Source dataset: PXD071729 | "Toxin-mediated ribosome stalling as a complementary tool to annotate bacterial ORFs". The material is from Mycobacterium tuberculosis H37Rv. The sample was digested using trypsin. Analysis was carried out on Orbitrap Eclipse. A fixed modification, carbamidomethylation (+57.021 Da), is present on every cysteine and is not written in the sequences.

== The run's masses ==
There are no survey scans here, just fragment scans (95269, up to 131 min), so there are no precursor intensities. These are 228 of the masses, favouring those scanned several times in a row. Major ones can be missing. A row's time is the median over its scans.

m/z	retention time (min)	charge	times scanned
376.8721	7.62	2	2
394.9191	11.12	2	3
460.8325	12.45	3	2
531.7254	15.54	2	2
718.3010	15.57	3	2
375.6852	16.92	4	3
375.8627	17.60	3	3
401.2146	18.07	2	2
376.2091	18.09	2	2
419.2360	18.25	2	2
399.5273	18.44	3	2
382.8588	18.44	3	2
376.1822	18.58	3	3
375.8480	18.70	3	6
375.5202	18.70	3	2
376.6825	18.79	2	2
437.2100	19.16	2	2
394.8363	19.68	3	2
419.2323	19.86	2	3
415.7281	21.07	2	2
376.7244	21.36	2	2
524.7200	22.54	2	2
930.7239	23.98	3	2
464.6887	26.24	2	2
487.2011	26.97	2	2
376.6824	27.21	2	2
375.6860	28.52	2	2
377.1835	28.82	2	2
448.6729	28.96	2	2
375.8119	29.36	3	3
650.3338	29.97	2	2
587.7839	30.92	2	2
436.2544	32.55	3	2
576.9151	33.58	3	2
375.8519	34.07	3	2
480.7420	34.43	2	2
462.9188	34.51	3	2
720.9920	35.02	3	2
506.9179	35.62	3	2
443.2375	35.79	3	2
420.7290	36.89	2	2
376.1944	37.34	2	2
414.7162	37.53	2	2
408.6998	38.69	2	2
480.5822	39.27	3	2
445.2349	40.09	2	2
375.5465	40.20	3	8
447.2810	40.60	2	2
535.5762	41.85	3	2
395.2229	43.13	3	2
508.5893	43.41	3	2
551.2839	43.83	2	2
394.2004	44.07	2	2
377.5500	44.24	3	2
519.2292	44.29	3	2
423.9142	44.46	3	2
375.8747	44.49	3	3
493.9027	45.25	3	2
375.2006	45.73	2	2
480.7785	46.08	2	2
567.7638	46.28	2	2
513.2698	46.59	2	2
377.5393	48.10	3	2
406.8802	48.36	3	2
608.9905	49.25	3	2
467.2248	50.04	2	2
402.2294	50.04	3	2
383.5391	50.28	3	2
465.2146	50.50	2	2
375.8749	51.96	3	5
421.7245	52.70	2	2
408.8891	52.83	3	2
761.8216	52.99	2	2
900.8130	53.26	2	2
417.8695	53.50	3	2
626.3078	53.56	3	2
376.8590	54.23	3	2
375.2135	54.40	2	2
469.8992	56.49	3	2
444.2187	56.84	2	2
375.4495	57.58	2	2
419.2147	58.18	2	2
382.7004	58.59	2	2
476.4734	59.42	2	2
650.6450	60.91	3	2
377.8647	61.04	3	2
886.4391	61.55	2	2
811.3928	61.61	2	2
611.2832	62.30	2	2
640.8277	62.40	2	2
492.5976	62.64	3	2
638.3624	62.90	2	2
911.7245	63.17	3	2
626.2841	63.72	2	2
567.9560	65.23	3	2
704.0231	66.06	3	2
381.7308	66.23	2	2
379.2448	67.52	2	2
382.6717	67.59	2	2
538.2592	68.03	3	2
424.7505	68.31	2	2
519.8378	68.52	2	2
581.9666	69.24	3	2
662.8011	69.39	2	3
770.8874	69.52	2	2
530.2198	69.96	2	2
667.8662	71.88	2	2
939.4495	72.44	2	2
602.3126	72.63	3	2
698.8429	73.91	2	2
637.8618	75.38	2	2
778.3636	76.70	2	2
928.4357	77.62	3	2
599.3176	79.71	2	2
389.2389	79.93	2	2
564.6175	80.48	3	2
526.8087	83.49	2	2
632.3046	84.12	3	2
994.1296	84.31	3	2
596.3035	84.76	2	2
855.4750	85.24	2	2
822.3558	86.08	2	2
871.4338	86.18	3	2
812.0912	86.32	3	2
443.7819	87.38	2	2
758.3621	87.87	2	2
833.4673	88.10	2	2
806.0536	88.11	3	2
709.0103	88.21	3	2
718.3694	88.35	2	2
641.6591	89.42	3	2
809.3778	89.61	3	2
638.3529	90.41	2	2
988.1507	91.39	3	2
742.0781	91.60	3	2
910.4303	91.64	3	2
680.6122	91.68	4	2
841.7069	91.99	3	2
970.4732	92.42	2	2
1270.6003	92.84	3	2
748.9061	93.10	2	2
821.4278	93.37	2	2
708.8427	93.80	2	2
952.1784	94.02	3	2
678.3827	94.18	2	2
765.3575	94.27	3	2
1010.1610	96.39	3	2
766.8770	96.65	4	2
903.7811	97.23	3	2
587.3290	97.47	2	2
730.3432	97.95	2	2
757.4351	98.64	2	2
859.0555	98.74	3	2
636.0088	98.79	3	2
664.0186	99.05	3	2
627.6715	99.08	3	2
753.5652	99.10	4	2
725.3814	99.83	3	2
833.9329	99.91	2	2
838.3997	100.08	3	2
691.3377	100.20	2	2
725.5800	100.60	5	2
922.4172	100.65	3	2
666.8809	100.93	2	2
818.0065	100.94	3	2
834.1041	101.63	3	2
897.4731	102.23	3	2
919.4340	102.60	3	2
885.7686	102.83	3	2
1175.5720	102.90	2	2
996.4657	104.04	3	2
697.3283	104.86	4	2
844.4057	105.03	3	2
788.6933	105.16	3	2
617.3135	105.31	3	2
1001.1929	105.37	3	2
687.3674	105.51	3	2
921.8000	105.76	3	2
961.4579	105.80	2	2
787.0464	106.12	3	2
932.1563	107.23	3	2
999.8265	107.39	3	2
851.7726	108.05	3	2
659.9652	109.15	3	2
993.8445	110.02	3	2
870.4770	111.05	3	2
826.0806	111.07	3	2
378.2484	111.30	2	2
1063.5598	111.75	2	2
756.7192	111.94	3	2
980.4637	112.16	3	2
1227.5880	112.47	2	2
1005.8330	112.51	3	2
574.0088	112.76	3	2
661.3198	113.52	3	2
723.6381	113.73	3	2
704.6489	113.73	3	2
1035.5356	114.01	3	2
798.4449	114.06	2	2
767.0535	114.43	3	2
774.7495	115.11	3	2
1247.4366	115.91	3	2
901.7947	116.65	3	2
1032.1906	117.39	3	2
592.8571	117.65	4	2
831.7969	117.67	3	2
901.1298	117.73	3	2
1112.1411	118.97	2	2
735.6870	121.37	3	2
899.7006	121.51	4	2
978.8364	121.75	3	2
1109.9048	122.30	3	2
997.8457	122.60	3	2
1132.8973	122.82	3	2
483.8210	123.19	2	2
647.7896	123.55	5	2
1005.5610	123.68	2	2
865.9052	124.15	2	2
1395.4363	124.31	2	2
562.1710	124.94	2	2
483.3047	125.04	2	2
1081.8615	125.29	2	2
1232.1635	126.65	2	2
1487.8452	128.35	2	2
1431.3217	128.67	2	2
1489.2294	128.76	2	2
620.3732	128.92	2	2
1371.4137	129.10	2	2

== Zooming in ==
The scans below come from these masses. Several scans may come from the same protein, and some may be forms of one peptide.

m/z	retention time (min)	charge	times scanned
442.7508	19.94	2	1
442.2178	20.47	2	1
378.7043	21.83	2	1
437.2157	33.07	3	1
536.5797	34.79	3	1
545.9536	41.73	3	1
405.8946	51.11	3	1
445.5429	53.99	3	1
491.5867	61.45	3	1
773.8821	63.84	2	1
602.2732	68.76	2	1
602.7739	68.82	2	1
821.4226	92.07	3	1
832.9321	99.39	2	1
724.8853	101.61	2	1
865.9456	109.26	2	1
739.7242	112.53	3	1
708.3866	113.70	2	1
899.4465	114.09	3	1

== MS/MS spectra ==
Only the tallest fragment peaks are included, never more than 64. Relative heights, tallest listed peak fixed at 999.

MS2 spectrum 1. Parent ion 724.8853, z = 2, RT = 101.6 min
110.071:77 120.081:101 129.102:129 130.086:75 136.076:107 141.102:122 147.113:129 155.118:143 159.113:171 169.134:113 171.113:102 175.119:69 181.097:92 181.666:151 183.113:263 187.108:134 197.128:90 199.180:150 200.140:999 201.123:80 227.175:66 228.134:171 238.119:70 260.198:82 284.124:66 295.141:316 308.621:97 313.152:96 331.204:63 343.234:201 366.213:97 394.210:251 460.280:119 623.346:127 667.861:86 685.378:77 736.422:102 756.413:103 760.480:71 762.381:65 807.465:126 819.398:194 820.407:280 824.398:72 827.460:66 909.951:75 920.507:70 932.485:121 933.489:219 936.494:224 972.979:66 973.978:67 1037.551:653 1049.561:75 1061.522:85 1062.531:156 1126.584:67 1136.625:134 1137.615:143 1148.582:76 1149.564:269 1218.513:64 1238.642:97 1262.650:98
Peak assignments: y1 +K (147.11) | y2 +L (260.20) | y4 +EA (460.28) | y5 +Y (623.35) | y6 +L (736.42) | y7 +A (807.47) | y8 +E (936.49) | y9 +T (1037.55) | y10 +V (1136.63) | y12(2+) +PT (667.86) | b4 (313.15) | y1-H2O (129.10) | y1-NH3 (130.09) | b4-H2O (295.14) | b5-H2O (394.21) | immonium Y (136.08)
Proposed peptides:
#1 GGPTVTEALYEALK, 0.99
Protein: Conserved protein (Rv3190A, I6XGJ1)

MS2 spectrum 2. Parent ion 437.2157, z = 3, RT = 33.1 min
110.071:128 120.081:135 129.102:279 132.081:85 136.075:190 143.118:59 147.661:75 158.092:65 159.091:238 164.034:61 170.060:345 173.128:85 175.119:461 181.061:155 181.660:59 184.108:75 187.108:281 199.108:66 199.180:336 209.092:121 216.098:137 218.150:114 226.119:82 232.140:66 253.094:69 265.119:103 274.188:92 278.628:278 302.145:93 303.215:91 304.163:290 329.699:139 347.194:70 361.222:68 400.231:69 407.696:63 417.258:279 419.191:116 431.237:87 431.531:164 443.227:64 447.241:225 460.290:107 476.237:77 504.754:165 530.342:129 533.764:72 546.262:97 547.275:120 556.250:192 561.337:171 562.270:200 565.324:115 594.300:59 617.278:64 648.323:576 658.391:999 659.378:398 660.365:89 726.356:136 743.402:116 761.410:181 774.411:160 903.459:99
Peak assignments: y1 +R (175.12) | y2 +E (304.16) | y3 +D (419.19) | y4 +H (556.25) | y4(2+) (278.63) | y1-NH3 (158.09) | b6-H2O (565.32) | immonium H (110.07)
Proposed peptides:
#1 QRGAGLGGGHDER, 0.25
#2 TGGHAVAVPEEDK, 0.10
Another sequence also explains some of the peaks.
Probable co-eluting peptide: ILTAEEAK/2 at m/z 437.75, with y2 (218.15) | y3 (347.19) | y4 (476.24) | y5 (547.28) | y6 (648.32) | y7 (761.41)

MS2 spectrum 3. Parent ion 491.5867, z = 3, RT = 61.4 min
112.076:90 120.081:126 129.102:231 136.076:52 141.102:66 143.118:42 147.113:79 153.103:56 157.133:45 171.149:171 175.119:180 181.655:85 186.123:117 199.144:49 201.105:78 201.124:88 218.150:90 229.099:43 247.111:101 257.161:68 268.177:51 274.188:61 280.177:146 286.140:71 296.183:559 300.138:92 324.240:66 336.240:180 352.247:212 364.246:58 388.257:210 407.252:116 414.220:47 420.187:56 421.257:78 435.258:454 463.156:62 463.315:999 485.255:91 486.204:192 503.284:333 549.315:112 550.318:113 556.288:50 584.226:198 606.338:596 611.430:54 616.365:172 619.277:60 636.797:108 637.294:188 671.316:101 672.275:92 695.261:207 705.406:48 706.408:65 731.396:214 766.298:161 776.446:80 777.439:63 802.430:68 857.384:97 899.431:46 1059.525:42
Peak assignments: y1 +K (147.11) | y2 +A (218.15) | y4 +GL (388.26) | y5 +D (503.28) | y6 +L (616.37) | y7 +D (731.40) | y8 +A (802.43) | y11 +AAD (1059.53) | b2 +GK (186.12) | b4 +PM (414.22) | b5 +A (485.26) | b6 +A (556.29) | b7 +D (671.32) | b9 +AD (857.38) | y1-H2O (129.10) | y2-NH3 (201.12) | b9-H2O(2+) (420.19) | internal LDG (286.14) | internal PMA (300.14) | internal PMAAD (486.20)
Proposed peptides:
#1 GKPMAADADLDGLAK, 0.99
Protein: ATP-dependent zinc metalloprotease FtsH (ftsH, P9WQN3)

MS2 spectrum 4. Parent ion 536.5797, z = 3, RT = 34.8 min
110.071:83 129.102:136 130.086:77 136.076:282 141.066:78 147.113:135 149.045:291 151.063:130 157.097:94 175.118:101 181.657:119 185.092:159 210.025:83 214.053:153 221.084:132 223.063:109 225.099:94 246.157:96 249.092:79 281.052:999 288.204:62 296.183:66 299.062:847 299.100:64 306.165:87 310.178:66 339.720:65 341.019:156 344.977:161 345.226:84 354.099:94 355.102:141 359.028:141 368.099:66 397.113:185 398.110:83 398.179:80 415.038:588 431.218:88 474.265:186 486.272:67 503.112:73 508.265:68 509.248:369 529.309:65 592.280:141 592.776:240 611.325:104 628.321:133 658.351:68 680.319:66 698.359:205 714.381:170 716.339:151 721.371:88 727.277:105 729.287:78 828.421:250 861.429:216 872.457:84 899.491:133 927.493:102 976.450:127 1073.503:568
Peak assignments: y1 +R (175.12) | y2 +A (246.16) | y3 +V (345.23) | y4 +E (474.27) | y5 +H (611.33) | y5(2+) (306.17) | y6 +S (698.36) | y7 +Y (861.43) | y7(2+) (431.22) | y8 +D (976.45) | y9 +P (1073.50) | y12(2+) +GTQ (680.32) | b2 +TM[+15.9949] (249.09) | y10-H2O(2+) (592.28) | y10-NH3(2+) (592.78) | b2-CH4SO (185.09) | b7-H2O (729.29) | immonium H (110.07) | immonium Y (136.08)
Proposed peptides:
#1 TM[+15.9949]GTQPDYSHEVAR, 0.90
Protein: ATP-dependent zinc metalloprotease FtsH (ftsH, P9WQN3)

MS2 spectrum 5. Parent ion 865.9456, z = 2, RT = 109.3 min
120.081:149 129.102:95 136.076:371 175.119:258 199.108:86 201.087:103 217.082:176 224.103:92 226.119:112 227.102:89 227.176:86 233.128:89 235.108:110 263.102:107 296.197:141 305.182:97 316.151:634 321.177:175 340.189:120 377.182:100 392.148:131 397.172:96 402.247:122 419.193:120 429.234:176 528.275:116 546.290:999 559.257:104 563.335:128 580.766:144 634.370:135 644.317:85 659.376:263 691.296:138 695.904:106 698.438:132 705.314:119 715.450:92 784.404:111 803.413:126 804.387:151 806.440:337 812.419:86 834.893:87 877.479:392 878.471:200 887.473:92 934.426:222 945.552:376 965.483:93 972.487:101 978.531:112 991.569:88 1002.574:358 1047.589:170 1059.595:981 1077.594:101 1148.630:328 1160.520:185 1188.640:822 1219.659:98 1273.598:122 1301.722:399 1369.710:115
Peak assignments: y3 +SAK (305.18) | y9 (978.53) | y10 +V (1077.59) | y11 +A (1148.63) | b4 (419.19) | y1-H2O (129.10) | a2 (233.13) | immonium F (120.08) | immonium Y (136.08)
Proposed peptides:
#1 YPTGYAVDLFNALSAK selected as M+1, 0.60
Protein: ATP-dependent zinc metalloprotease FtsH (ftsH, P9WQN3), if the peptide is right

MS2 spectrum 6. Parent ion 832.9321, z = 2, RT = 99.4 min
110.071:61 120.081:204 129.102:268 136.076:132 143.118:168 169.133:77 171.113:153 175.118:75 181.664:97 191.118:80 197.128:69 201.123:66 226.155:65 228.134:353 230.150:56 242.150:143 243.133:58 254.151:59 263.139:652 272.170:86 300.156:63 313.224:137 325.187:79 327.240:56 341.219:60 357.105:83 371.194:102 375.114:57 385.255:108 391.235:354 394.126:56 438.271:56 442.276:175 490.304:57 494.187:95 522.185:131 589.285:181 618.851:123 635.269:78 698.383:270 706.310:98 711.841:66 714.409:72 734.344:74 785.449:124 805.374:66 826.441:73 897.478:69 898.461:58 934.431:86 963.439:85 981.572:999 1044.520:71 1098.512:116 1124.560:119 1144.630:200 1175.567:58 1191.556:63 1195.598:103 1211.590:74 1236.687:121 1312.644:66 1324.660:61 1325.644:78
Peak assignments: y2 +PF (263.14) | y3 +K (391.24) | y4 +V (490.30) | y10 (1124.56) | y11 +A (1195.60) | b2 +VA (171.11) | b3 +G (228.13) | b4 +L (341.22) | b12 (1175.57) | a2 (143.12) | a4 (313.22) | internal AGL (242.15) | internal GLE (300.16) | internal AGLE (371.19) | internal DDY (394.13) | immonium F (120.08) | immonium Y (136.08)
Proposed peptides:
#1 VAGLEAGADDYLVKPF, 0.99
Protein: Transcriptional regulatory protein PrrA (prrA, P9WGM1)

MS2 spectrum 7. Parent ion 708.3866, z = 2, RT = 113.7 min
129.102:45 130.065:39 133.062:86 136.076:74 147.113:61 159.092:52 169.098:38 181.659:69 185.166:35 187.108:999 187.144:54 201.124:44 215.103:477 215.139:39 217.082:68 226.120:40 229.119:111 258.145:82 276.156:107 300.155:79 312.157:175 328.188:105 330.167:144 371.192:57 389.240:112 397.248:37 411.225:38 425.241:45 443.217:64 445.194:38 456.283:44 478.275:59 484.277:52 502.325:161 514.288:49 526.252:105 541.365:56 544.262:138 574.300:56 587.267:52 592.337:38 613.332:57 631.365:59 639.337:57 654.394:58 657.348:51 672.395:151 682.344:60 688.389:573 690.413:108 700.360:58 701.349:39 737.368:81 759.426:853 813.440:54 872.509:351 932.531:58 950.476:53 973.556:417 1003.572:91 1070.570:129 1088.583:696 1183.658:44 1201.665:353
Peak assignments: y1 +K (147.11) | y2 +E (276.16) | y3 +L (389.24) | y4 +L (502.33) | y5 +E (631.37) | y6 +G (688.39) | y7 +A (759.43) | y8 +L (872.51) | y9 +T (973.56) | y10 +D (1088.58) | y11 +L (1201.67) | b2 +DV (215.10) | b3 +L (328.19) | b4 +D (443.22) | b5 +T (544.26) | b6 +L (657.35) | y1-H2O (129.10) | y2-H2O (258.15) | y9-H2O(2+) (478.28) | y10-H2O (1070.57) | y11-H2O (1183.66) | y11-H2O(2+) (592.34) | b5-H2O (526.25) | b6-H2O (639.34) | a2 (187.11) | internal TL-CO (187.14) | internal LD-CO (201.12) | internal TL (215.14) | internal DT (217.08) | internal LD (229.12) | internal GEL (300.16) | internal LDT-H2O (312.16) | internal LDT (330.17) | internal LAGE (371.19)
Proposed peptides:
#1 DVLDTLAGELLEK, 0.99
Protein: ATP-dependent zinc metalloprotease FtsH (ftsH, P9WQN3)

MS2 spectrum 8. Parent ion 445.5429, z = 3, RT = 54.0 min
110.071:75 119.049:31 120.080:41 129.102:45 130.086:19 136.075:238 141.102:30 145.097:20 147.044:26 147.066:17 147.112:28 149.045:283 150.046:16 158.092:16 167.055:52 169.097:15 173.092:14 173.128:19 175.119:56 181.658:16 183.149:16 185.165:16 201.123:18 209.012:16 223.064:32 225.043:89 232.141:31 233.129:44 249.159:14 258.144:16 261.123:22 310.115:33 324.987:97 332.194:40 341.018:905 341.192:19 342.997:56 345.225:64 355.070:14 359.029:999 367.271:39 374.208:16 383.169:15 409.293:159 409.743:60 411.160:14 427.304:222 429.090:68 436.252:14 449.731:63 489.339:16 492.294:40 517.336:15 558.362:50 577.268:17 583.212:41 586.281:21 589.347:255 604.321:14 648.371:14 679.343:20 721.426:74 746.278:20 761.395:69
Peak assignments: y1 +R (175.12) | y2 +G (232.14) | y3 +L (345.23) | y4 +F (492.29) | y5 +P (589.35) | y7 +GD (761.40) | y8(2+) +H (449.73) | y11(2+) +GSE (586.28) | b7 (746.28) | y1-NH3 (158.09) | y11-H2O(2+) (577.27) | internal HGD (310.12) | internal GSEH (411.16) | immonium H (110.07) | immonium F (120.08) | immonium Y (136.08)
Proposed peptides:
#1 YGSEHGDPFLGR, 0.99
Protein: ATP-dependent zinc metalloprotease FtsH (ftsH, P9WQN3)

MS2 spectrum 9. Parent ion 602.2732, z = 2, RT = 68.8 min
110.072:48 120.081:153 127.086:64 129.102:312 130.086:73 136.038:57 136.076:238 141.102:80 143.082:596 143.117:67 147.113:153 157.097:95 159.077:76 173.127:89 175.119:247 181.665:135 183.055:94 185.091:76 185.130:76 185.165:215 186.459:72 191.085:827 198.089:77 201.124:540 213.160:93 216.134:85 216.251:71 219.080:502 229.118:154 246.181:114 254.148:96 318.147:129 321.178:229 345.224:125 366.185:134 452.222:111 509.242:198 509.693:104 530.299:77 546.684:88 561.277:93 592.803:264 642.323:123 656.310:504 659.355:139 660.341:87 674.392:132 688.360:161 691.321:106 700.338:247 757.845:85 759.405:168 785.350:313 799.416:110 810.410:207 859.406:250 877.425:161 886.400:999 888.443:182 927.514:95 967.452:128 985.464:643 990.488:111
Peak assignments: y1 +K (147.11) | y3 +SS (321.18) | y4 +M (452.22) | y5 +G (509.24) | y6 +F (656.31) | y7 +E (785.35) | y8 +T (886.40) | y9 +V (985.46) | b2 +SM (219.08) | b3 +V (318.15) | y1-H2O (129.10) | y1-NH3 (130.09) | y2-H2O (216.13) | y9-H2O (967.45) | a2 (191.09) | internal VT-CO (173.13) | internal VT (201.12) | immonium F (120.08)
Proposed peptides:
#1 SMVTEFGMSSK, 0.99
Protein: ATP-dependent zinc metalloprotease FtsH (ftsH, P9WQN3)

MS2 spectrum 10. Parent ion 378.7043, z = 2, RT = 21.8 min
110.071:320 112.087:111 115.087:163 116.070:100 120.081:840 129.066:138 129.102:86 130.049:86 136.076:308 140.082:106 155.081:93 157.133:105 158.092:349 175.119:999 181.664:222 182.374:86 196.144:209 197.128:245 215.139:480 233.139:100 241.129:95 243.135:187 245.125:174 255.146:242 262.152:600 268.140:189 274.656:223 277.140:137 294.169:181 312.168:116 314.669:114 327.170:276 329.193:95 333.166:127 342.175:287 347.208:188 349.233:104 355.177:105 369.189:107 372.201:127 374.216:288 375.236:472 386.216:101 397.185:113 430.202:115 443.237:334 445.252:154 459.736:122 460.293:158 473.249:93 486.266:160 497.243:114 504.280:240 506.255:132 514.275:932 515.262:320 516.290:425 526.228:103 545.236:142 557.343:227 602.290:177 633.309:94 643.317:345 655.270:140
Peak assignments: y1 +R (175.12) | y3 +GP (329.19) | y4 +G (386.22) | y5 +G (443.24) | y6 +A (514.28) | y7 +E (643.32) | b2 +LE (243.14) | y1-NH3 (158.09) | y2-NH3 (255.15) | y3-NH3 (312.17) | y4-NH3 (369.19) | y6-NH3 (497.24) | a2 (215.14) | immonium R-NH3 (112.09)
Proposed peptides:
#1 LEAGGGPR, 0.99
Protein: Transcriptional regulatory protein PrrA (prrA, P9WGM1)

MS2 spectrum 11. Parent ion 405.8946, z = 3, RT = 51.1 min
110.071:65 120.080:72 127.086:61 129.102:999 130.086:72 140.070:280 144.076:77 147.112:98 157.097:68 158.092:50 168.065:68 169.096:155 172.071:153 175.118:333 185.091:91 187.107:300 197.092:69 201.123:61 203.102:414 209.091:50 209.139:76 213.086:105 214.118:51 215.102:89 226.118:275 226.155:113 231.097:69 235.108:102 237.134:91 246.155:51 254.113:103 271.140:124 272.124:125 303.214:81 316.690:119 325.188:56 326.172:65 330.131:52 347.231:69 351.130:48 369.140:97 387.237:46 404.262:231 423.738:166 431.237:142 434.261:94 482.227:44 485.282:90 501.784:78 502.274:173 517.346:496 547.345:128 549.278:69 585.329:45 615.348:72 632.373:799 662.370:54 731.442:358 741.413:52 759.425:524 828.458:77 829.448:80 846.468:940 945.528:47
Peak assignments: y1 +R (175.12) | y2 +K (303.21) | y3 +T (404.26) | y4 +L (517.35) | y5 +D (632.37) | y5(2+) (316.69) | y6 +V (731.44) | y7 +D (846.47) | y7(2+) (423.74) | y8 +V (945.53) | y9(2+) +G (501.78) | b2 +VN (214.12) | b3 +G (271.14) | y1-NH3 (158.09) | y3-NH3 (387.24) | y5-NH3 (615.35) | y7-H2O (828.46) | y7-NH3 (829.45) | b2-NH3 (197.09) | b3-NH3 (254.11) | internal GV-CO (129.10) | internal NG-CO (144.08) | internal GV (157.10) | internal NG (172.07) | internal VD-CO (187.11) | internal VD (215.10) | internal GVD (272.12) | internal DVD (330.13)
Proposed peptides:
#1 VNGVDVDLTKR, 0.99
Protein: Transcriptional regulatory protein PrrA (prrA, P9WGM1)
Probable co-eluting peptide: TEPKPDLSSLK/3 at m/z 405.56, with y1 (147.11) | b2 (231.10) | y3 (347.23) | y4 (434.26) | y5 (547.35) | y6 (662.37) | y7 (759.43)

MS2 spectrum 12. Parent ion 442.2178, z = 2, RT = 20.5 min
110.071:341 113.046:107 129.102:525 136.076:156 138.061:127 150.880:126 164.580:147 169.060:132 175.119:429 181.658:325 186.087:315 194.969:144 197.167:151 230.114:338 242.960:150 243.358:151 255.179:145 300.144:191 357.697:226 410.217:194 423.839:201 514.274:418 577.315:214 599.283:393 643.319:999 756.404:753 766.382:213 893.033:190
Peak assignments: no assignments
Proposed peptides: no reliable match

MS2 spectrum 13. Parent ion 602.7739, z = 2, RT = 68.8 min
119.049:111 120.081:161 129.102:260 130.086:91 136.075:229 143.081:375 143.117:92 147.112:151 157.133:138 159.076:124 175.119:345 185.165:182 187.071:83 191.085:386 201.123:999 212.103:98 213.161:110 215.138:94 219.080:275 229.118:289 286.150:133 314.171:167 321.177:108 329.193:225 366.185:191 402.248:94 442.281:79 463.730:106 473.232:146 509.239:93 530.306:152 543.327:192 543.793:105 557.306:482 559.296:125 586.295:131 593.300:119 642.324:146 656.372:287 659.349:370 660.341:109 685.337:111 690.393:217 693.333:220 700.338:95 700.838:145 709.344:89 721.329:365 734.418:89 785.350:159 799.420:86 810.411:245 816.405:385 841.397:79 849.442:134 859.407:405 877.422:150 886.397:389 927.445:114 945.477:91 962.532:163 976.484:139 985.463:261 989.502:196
Peak assignments: y1 +K (147.11) | y3 +SS (321.18) | y5 +GM (509.24) | y7 +EF (785.35) | y8 +T (886.40) | y9 +V (985.46) | b2 +SM (219.08) | y1-H2O (129.10) | y1-NH3 (130.09) | a2 (191.09) | immonium F (120.08)
Proposed peptides:
#1 SMVTEFGMSSK selected as M+1, 0.99
Protein: ATP-dependent zinc metalloprotease FtsH (ftsH, P9WQN3)

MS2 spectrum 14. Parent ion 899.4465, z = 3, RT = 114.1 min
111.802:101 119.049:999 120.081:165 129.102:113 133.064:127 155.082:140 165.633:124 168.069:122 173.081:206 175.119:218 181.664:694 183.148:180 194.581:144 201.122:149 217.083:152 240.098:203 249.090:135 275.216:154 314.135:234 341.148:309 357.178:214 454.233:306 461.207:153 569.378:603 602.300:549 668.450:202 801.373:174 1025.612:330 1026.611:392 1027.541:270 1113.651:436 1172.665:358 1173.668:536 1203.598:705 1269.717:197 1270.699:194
Peak assignments: no assignments
Proposed peptides: no peptide assigned

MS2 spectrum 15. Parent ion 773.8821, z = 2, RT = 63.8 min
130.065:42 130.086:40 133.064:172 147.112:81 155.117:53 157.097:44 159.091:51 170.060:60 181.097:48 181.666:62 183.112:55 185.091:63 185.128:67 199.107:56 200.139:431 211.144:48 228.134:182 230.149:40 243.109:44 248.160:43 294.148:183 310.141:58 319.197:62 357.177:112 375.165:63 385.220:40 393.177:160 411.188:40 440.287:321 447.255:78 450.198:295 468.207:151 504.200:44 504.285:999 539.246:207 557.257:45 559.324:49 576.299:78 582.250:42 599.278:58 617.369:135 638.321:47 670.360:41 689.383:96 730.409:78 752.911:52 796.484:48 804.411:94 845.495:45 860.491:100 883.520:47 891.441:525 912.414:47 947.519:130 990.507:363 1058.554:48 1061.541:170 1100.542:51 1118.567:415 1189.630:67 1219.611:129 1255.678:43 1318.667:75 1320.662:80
Peak assignments: y1 +K (147.11) | y2 +T (248.16) | y3 +A (319.20) | y4 +Q (447.26) | y5 +E (576.30) | y6 +I (689.38) | y7 +D (804.41) | y8 +S (891.44) | y9 +V (990.51) | y10 +A (1061.54) | y11 +G (1118.57) | y12 +T (1219.61) | y13 +T (1320.66) | b6 (557.26) | y1-NH3 (130.09) | y2-H2O (230.15) | b3-H2O (310.14) | b4-H2O (411.19) | b5-H2O (468.21) | b6-H2O (539.25) | a2 (199.11)
Proposed peptides:
#1 EPTTGAVSDIEQATK, 0.99
Protein: ATP-dependent zinc metalloprotease FtsH (ftsH, P9WQN3)
Probable co-eluting peptide: NIENQSSGVIPIM[+15.9949]K/2 at m/z 773.40, with b2 (228.13) | y2 (294.15) | b3 (357.18) | y4 (504.29) | b5 (599.28) | y5 (617.37) | y8 (860.49) | y9 (947.52) | y11 (1189.63) | y12 (1318.67)

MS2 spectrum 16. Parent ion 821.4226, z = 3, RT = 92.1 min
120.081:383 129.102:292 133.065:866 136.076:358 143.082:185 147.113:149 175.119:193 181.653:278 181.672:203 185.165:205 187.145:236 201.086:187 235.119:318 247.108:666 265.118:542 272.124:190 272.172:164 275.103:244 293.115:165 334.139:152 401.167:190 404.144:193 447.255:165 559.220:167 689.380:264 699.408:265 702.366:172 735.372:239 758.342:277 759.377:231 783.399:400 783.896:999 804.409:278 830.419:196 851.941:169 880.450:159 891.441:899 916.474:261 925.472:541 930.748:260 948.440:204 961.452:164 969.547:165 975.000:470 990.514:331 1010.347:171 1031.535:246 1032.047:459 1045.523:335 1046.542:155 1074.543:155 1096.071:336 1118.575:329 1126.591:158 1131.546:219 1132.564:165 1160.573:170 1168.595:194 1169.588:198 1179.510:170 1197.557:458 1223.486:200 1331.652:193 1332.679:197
Against scan 15, this peptide measures about 915.50 Da heavier. The peaks in common include that scan's y1, y4, y6, y7, y8, y9 and y11.
Peak assignments: y1 +K (147.11) | y4 +QAT (447.26) | y6 +IE (689.38) | y7 +D (804.41) | y8 +S (891.44) | y9 +V (990.51) | y11 +GA (1118.58) | y16(2+) (851.94) | y17(2+) +F (925.47) | y18(2+) +V (975.00) | y19(2+) +L (1031.54) | y20(2+) +E (1096.07) | y21(2+) +E (1160.57) | b2 +AA (143.08) | b3 +E (272.12) | b4 +E (401.17) | b8 (916.47) | b9 +E (1045.52) | y1-H2O (129.10) | immonium F (120.08)
Proposed peptides:
#1 AAEELVFREPTTGAVSDIEQATK, 0.99
Protein: ATP-dependent zinc metalloprotease FtsH (ftsH, P9WQN3)

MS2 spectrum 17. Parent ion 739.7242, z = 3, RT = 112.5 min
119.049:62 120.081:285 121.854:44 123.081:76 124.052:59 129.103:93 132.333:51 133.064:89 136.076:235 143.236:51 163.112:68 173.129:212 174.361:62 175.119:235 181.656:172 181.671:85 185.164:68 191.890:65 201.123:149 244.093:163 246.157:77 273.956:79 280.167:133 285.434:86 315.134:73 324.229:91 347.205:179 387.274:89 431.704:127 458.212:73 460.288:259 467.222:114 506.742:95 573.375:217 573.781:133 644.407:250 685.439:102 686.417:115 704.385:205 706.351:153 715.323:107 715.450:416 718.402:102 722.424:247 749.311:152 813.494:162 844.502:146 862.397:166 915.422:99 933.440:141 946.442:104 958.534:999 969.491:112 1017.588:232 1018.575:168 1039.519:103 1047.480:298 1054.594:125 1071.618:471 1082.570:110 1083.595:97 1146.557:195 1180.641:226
Peak assignments: y1 +R (175.12) | y2 +A (246.16) | y3 +T (347.21) | y4 +L (460.29) | y5 +L (573.38) | y6 +A (644.41) | y7 +A (715.45) | y8 +E (844.50) | y9 +N (958.53) | y10 +I (1071.62) | b2 +TV (201.12) | b8 (749.31) | b9 +L (862.40) | b10 +A (933.44) | b11 +N (1047.48) | b12 +V (1146.56) | y10-NH3 (1054.59) | b10-H2O (915.42) | a2 (173.13) | internal NE (244.09)
Proposed peptides:
#1 TVGM[+15.9949]TGADLANVINEAALLTAR, 0.99
Protein: ATP-dependent zinc metalloprotease FtsH (ftsH, P9WQN3)

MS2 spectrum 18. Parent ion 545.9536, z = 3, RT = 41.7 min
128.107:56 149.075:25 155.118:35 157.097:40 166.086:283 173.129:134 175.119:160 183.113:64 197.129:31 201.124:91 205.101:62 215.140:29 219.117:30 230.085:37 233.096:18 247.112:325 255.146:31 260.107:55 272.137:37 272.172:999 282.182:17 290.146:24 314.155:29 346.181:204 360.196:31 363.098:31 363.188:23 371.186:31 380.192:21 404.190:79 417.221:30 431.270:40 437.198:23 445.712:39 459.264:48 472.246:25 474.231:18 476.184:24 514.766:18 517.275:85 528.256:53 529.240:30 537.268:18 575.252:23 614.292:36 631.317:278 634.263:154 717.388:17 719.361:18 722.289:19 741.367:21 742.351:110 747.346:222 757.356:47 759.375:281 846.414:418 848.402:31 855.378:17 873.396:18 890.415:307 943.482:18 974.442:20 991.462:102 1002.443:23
Peak assignments: y1 +R (175.12) | y6 (717.39) | y8 +PE (943.48) | y8(2+) (472.25) | y15-NH3(2+) (759.38)
Proposed peptides:
#1 TGGHAVAVPEEDKGLR, 0.60
Protein: ATP-dependent zinc metalloprotease FtsH (ftsH, P9WQN3), if the peptide is right
Probable co-eluting peptide: VM[+15.9949]VICSDPR/2 at m/z 546.76, with b2 (247.11) | y2 (272.17) | b3 (346.18) | b4 (459.26) | y4 (474.23) | y5 (634.26) | y6 (747.35) | y7 (846.41)

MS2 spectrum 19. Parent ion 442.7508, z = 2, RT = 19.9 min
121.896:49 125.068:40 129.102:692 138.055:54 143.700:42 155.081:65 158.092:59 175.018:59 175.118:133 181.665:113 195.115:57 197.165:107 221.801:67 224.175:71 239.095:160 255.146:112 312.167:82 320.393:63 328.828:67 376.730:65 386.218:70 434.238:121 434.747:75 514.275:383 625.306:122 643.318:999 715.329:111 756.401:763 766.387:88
Compared with scan 10, this peptide measures about 128.09 Da heavier. The peaks in common include scan 10's y1, y4, y6 and y7.
Peak assignments: y1 +R (175.12) | y4 +GGP (386.22) | y6 +AG (514.28) | y7 +E (643.32) | y8 +L (756.40) | y1-NH3 (158.09) | y2-NH3 (255.15) | y3-NH3 (312.17) | y7-H2O (625.31) | b2-H2O (224.18) | p-NH3(2+) (434.24) | internal GP (155.08)
Proposed peptides:
#1 KLEAGGGPR, 0.99
Protein: Transcriptional regulatory protein PrrA (prrA, P9WGM1)

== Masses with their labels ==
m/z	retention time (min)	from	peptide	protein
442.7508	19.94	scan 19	KLEAGGGPR	prrA
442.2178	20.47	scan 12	unassigned	-
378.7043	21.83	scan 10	LEAGGGPR	prrA
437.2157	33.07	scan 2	QRGAGLGGGHDER (only a guess)	-
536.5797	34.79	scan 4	TM[+15.9949]GTQPDYSHEVAR	ftsH
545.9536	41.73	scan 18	TGGHAVAVPEEDKGLR (uncertain)	ftsH, if the peptide is right
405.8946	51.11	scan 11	VNGVDVDLTKR	prrA
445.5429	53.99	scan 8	YGSEHGDPFLGR	ftsH
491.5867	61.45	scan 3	GKPMAADADLDGLAK	ftsH
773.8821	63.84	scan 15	EPTTGAVSDIEQATK	ftsH
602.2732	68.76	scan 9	SMVTEFGMSSK	ftsH
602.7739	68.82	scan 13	SMVTEFGMSSK selected as M+1	ftsH
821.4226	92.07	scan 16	AAEELVFREPTTGAVSDIEQATK	ftsH
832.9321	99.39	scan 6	VAGLEAGADDYLVKPF	prrA
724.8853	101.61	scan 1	GGPTVTEALYEALK	Conserved protein (I6XGJ1)
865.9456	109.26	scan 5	YPTGYAVDLFNALSAK selected as M+1 (uncertain)	ftsH, if the peptide is right
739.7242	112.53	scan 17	TVGM[+15.9949]TGADLANVINEAALLTAR	ftsH
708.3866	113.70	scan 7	DVLDTLAGELLEK	ftsH
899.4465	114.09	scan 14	unassigned	-

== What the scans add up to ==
- Scans 3, 4, 7, 8, 9, 13, 15, 16 and 17: 8 peptides of ATP-dependent zinc metalloprotease FtsH (ftsH, P9WQN3). These scans cover residues 348-362, 364-385, 485-507, 511-521, 527-552 and 578-590 of its 760 residues. Scans 5 and 18 may belong here too.
- Scans 6, 10, 11 and 19: 4 peptides of Transcriptional regulatory protein PrrA (prrA, P9WGM1). These scans cover residues 95-110, 153-163 and 210-218 of its 233 residues.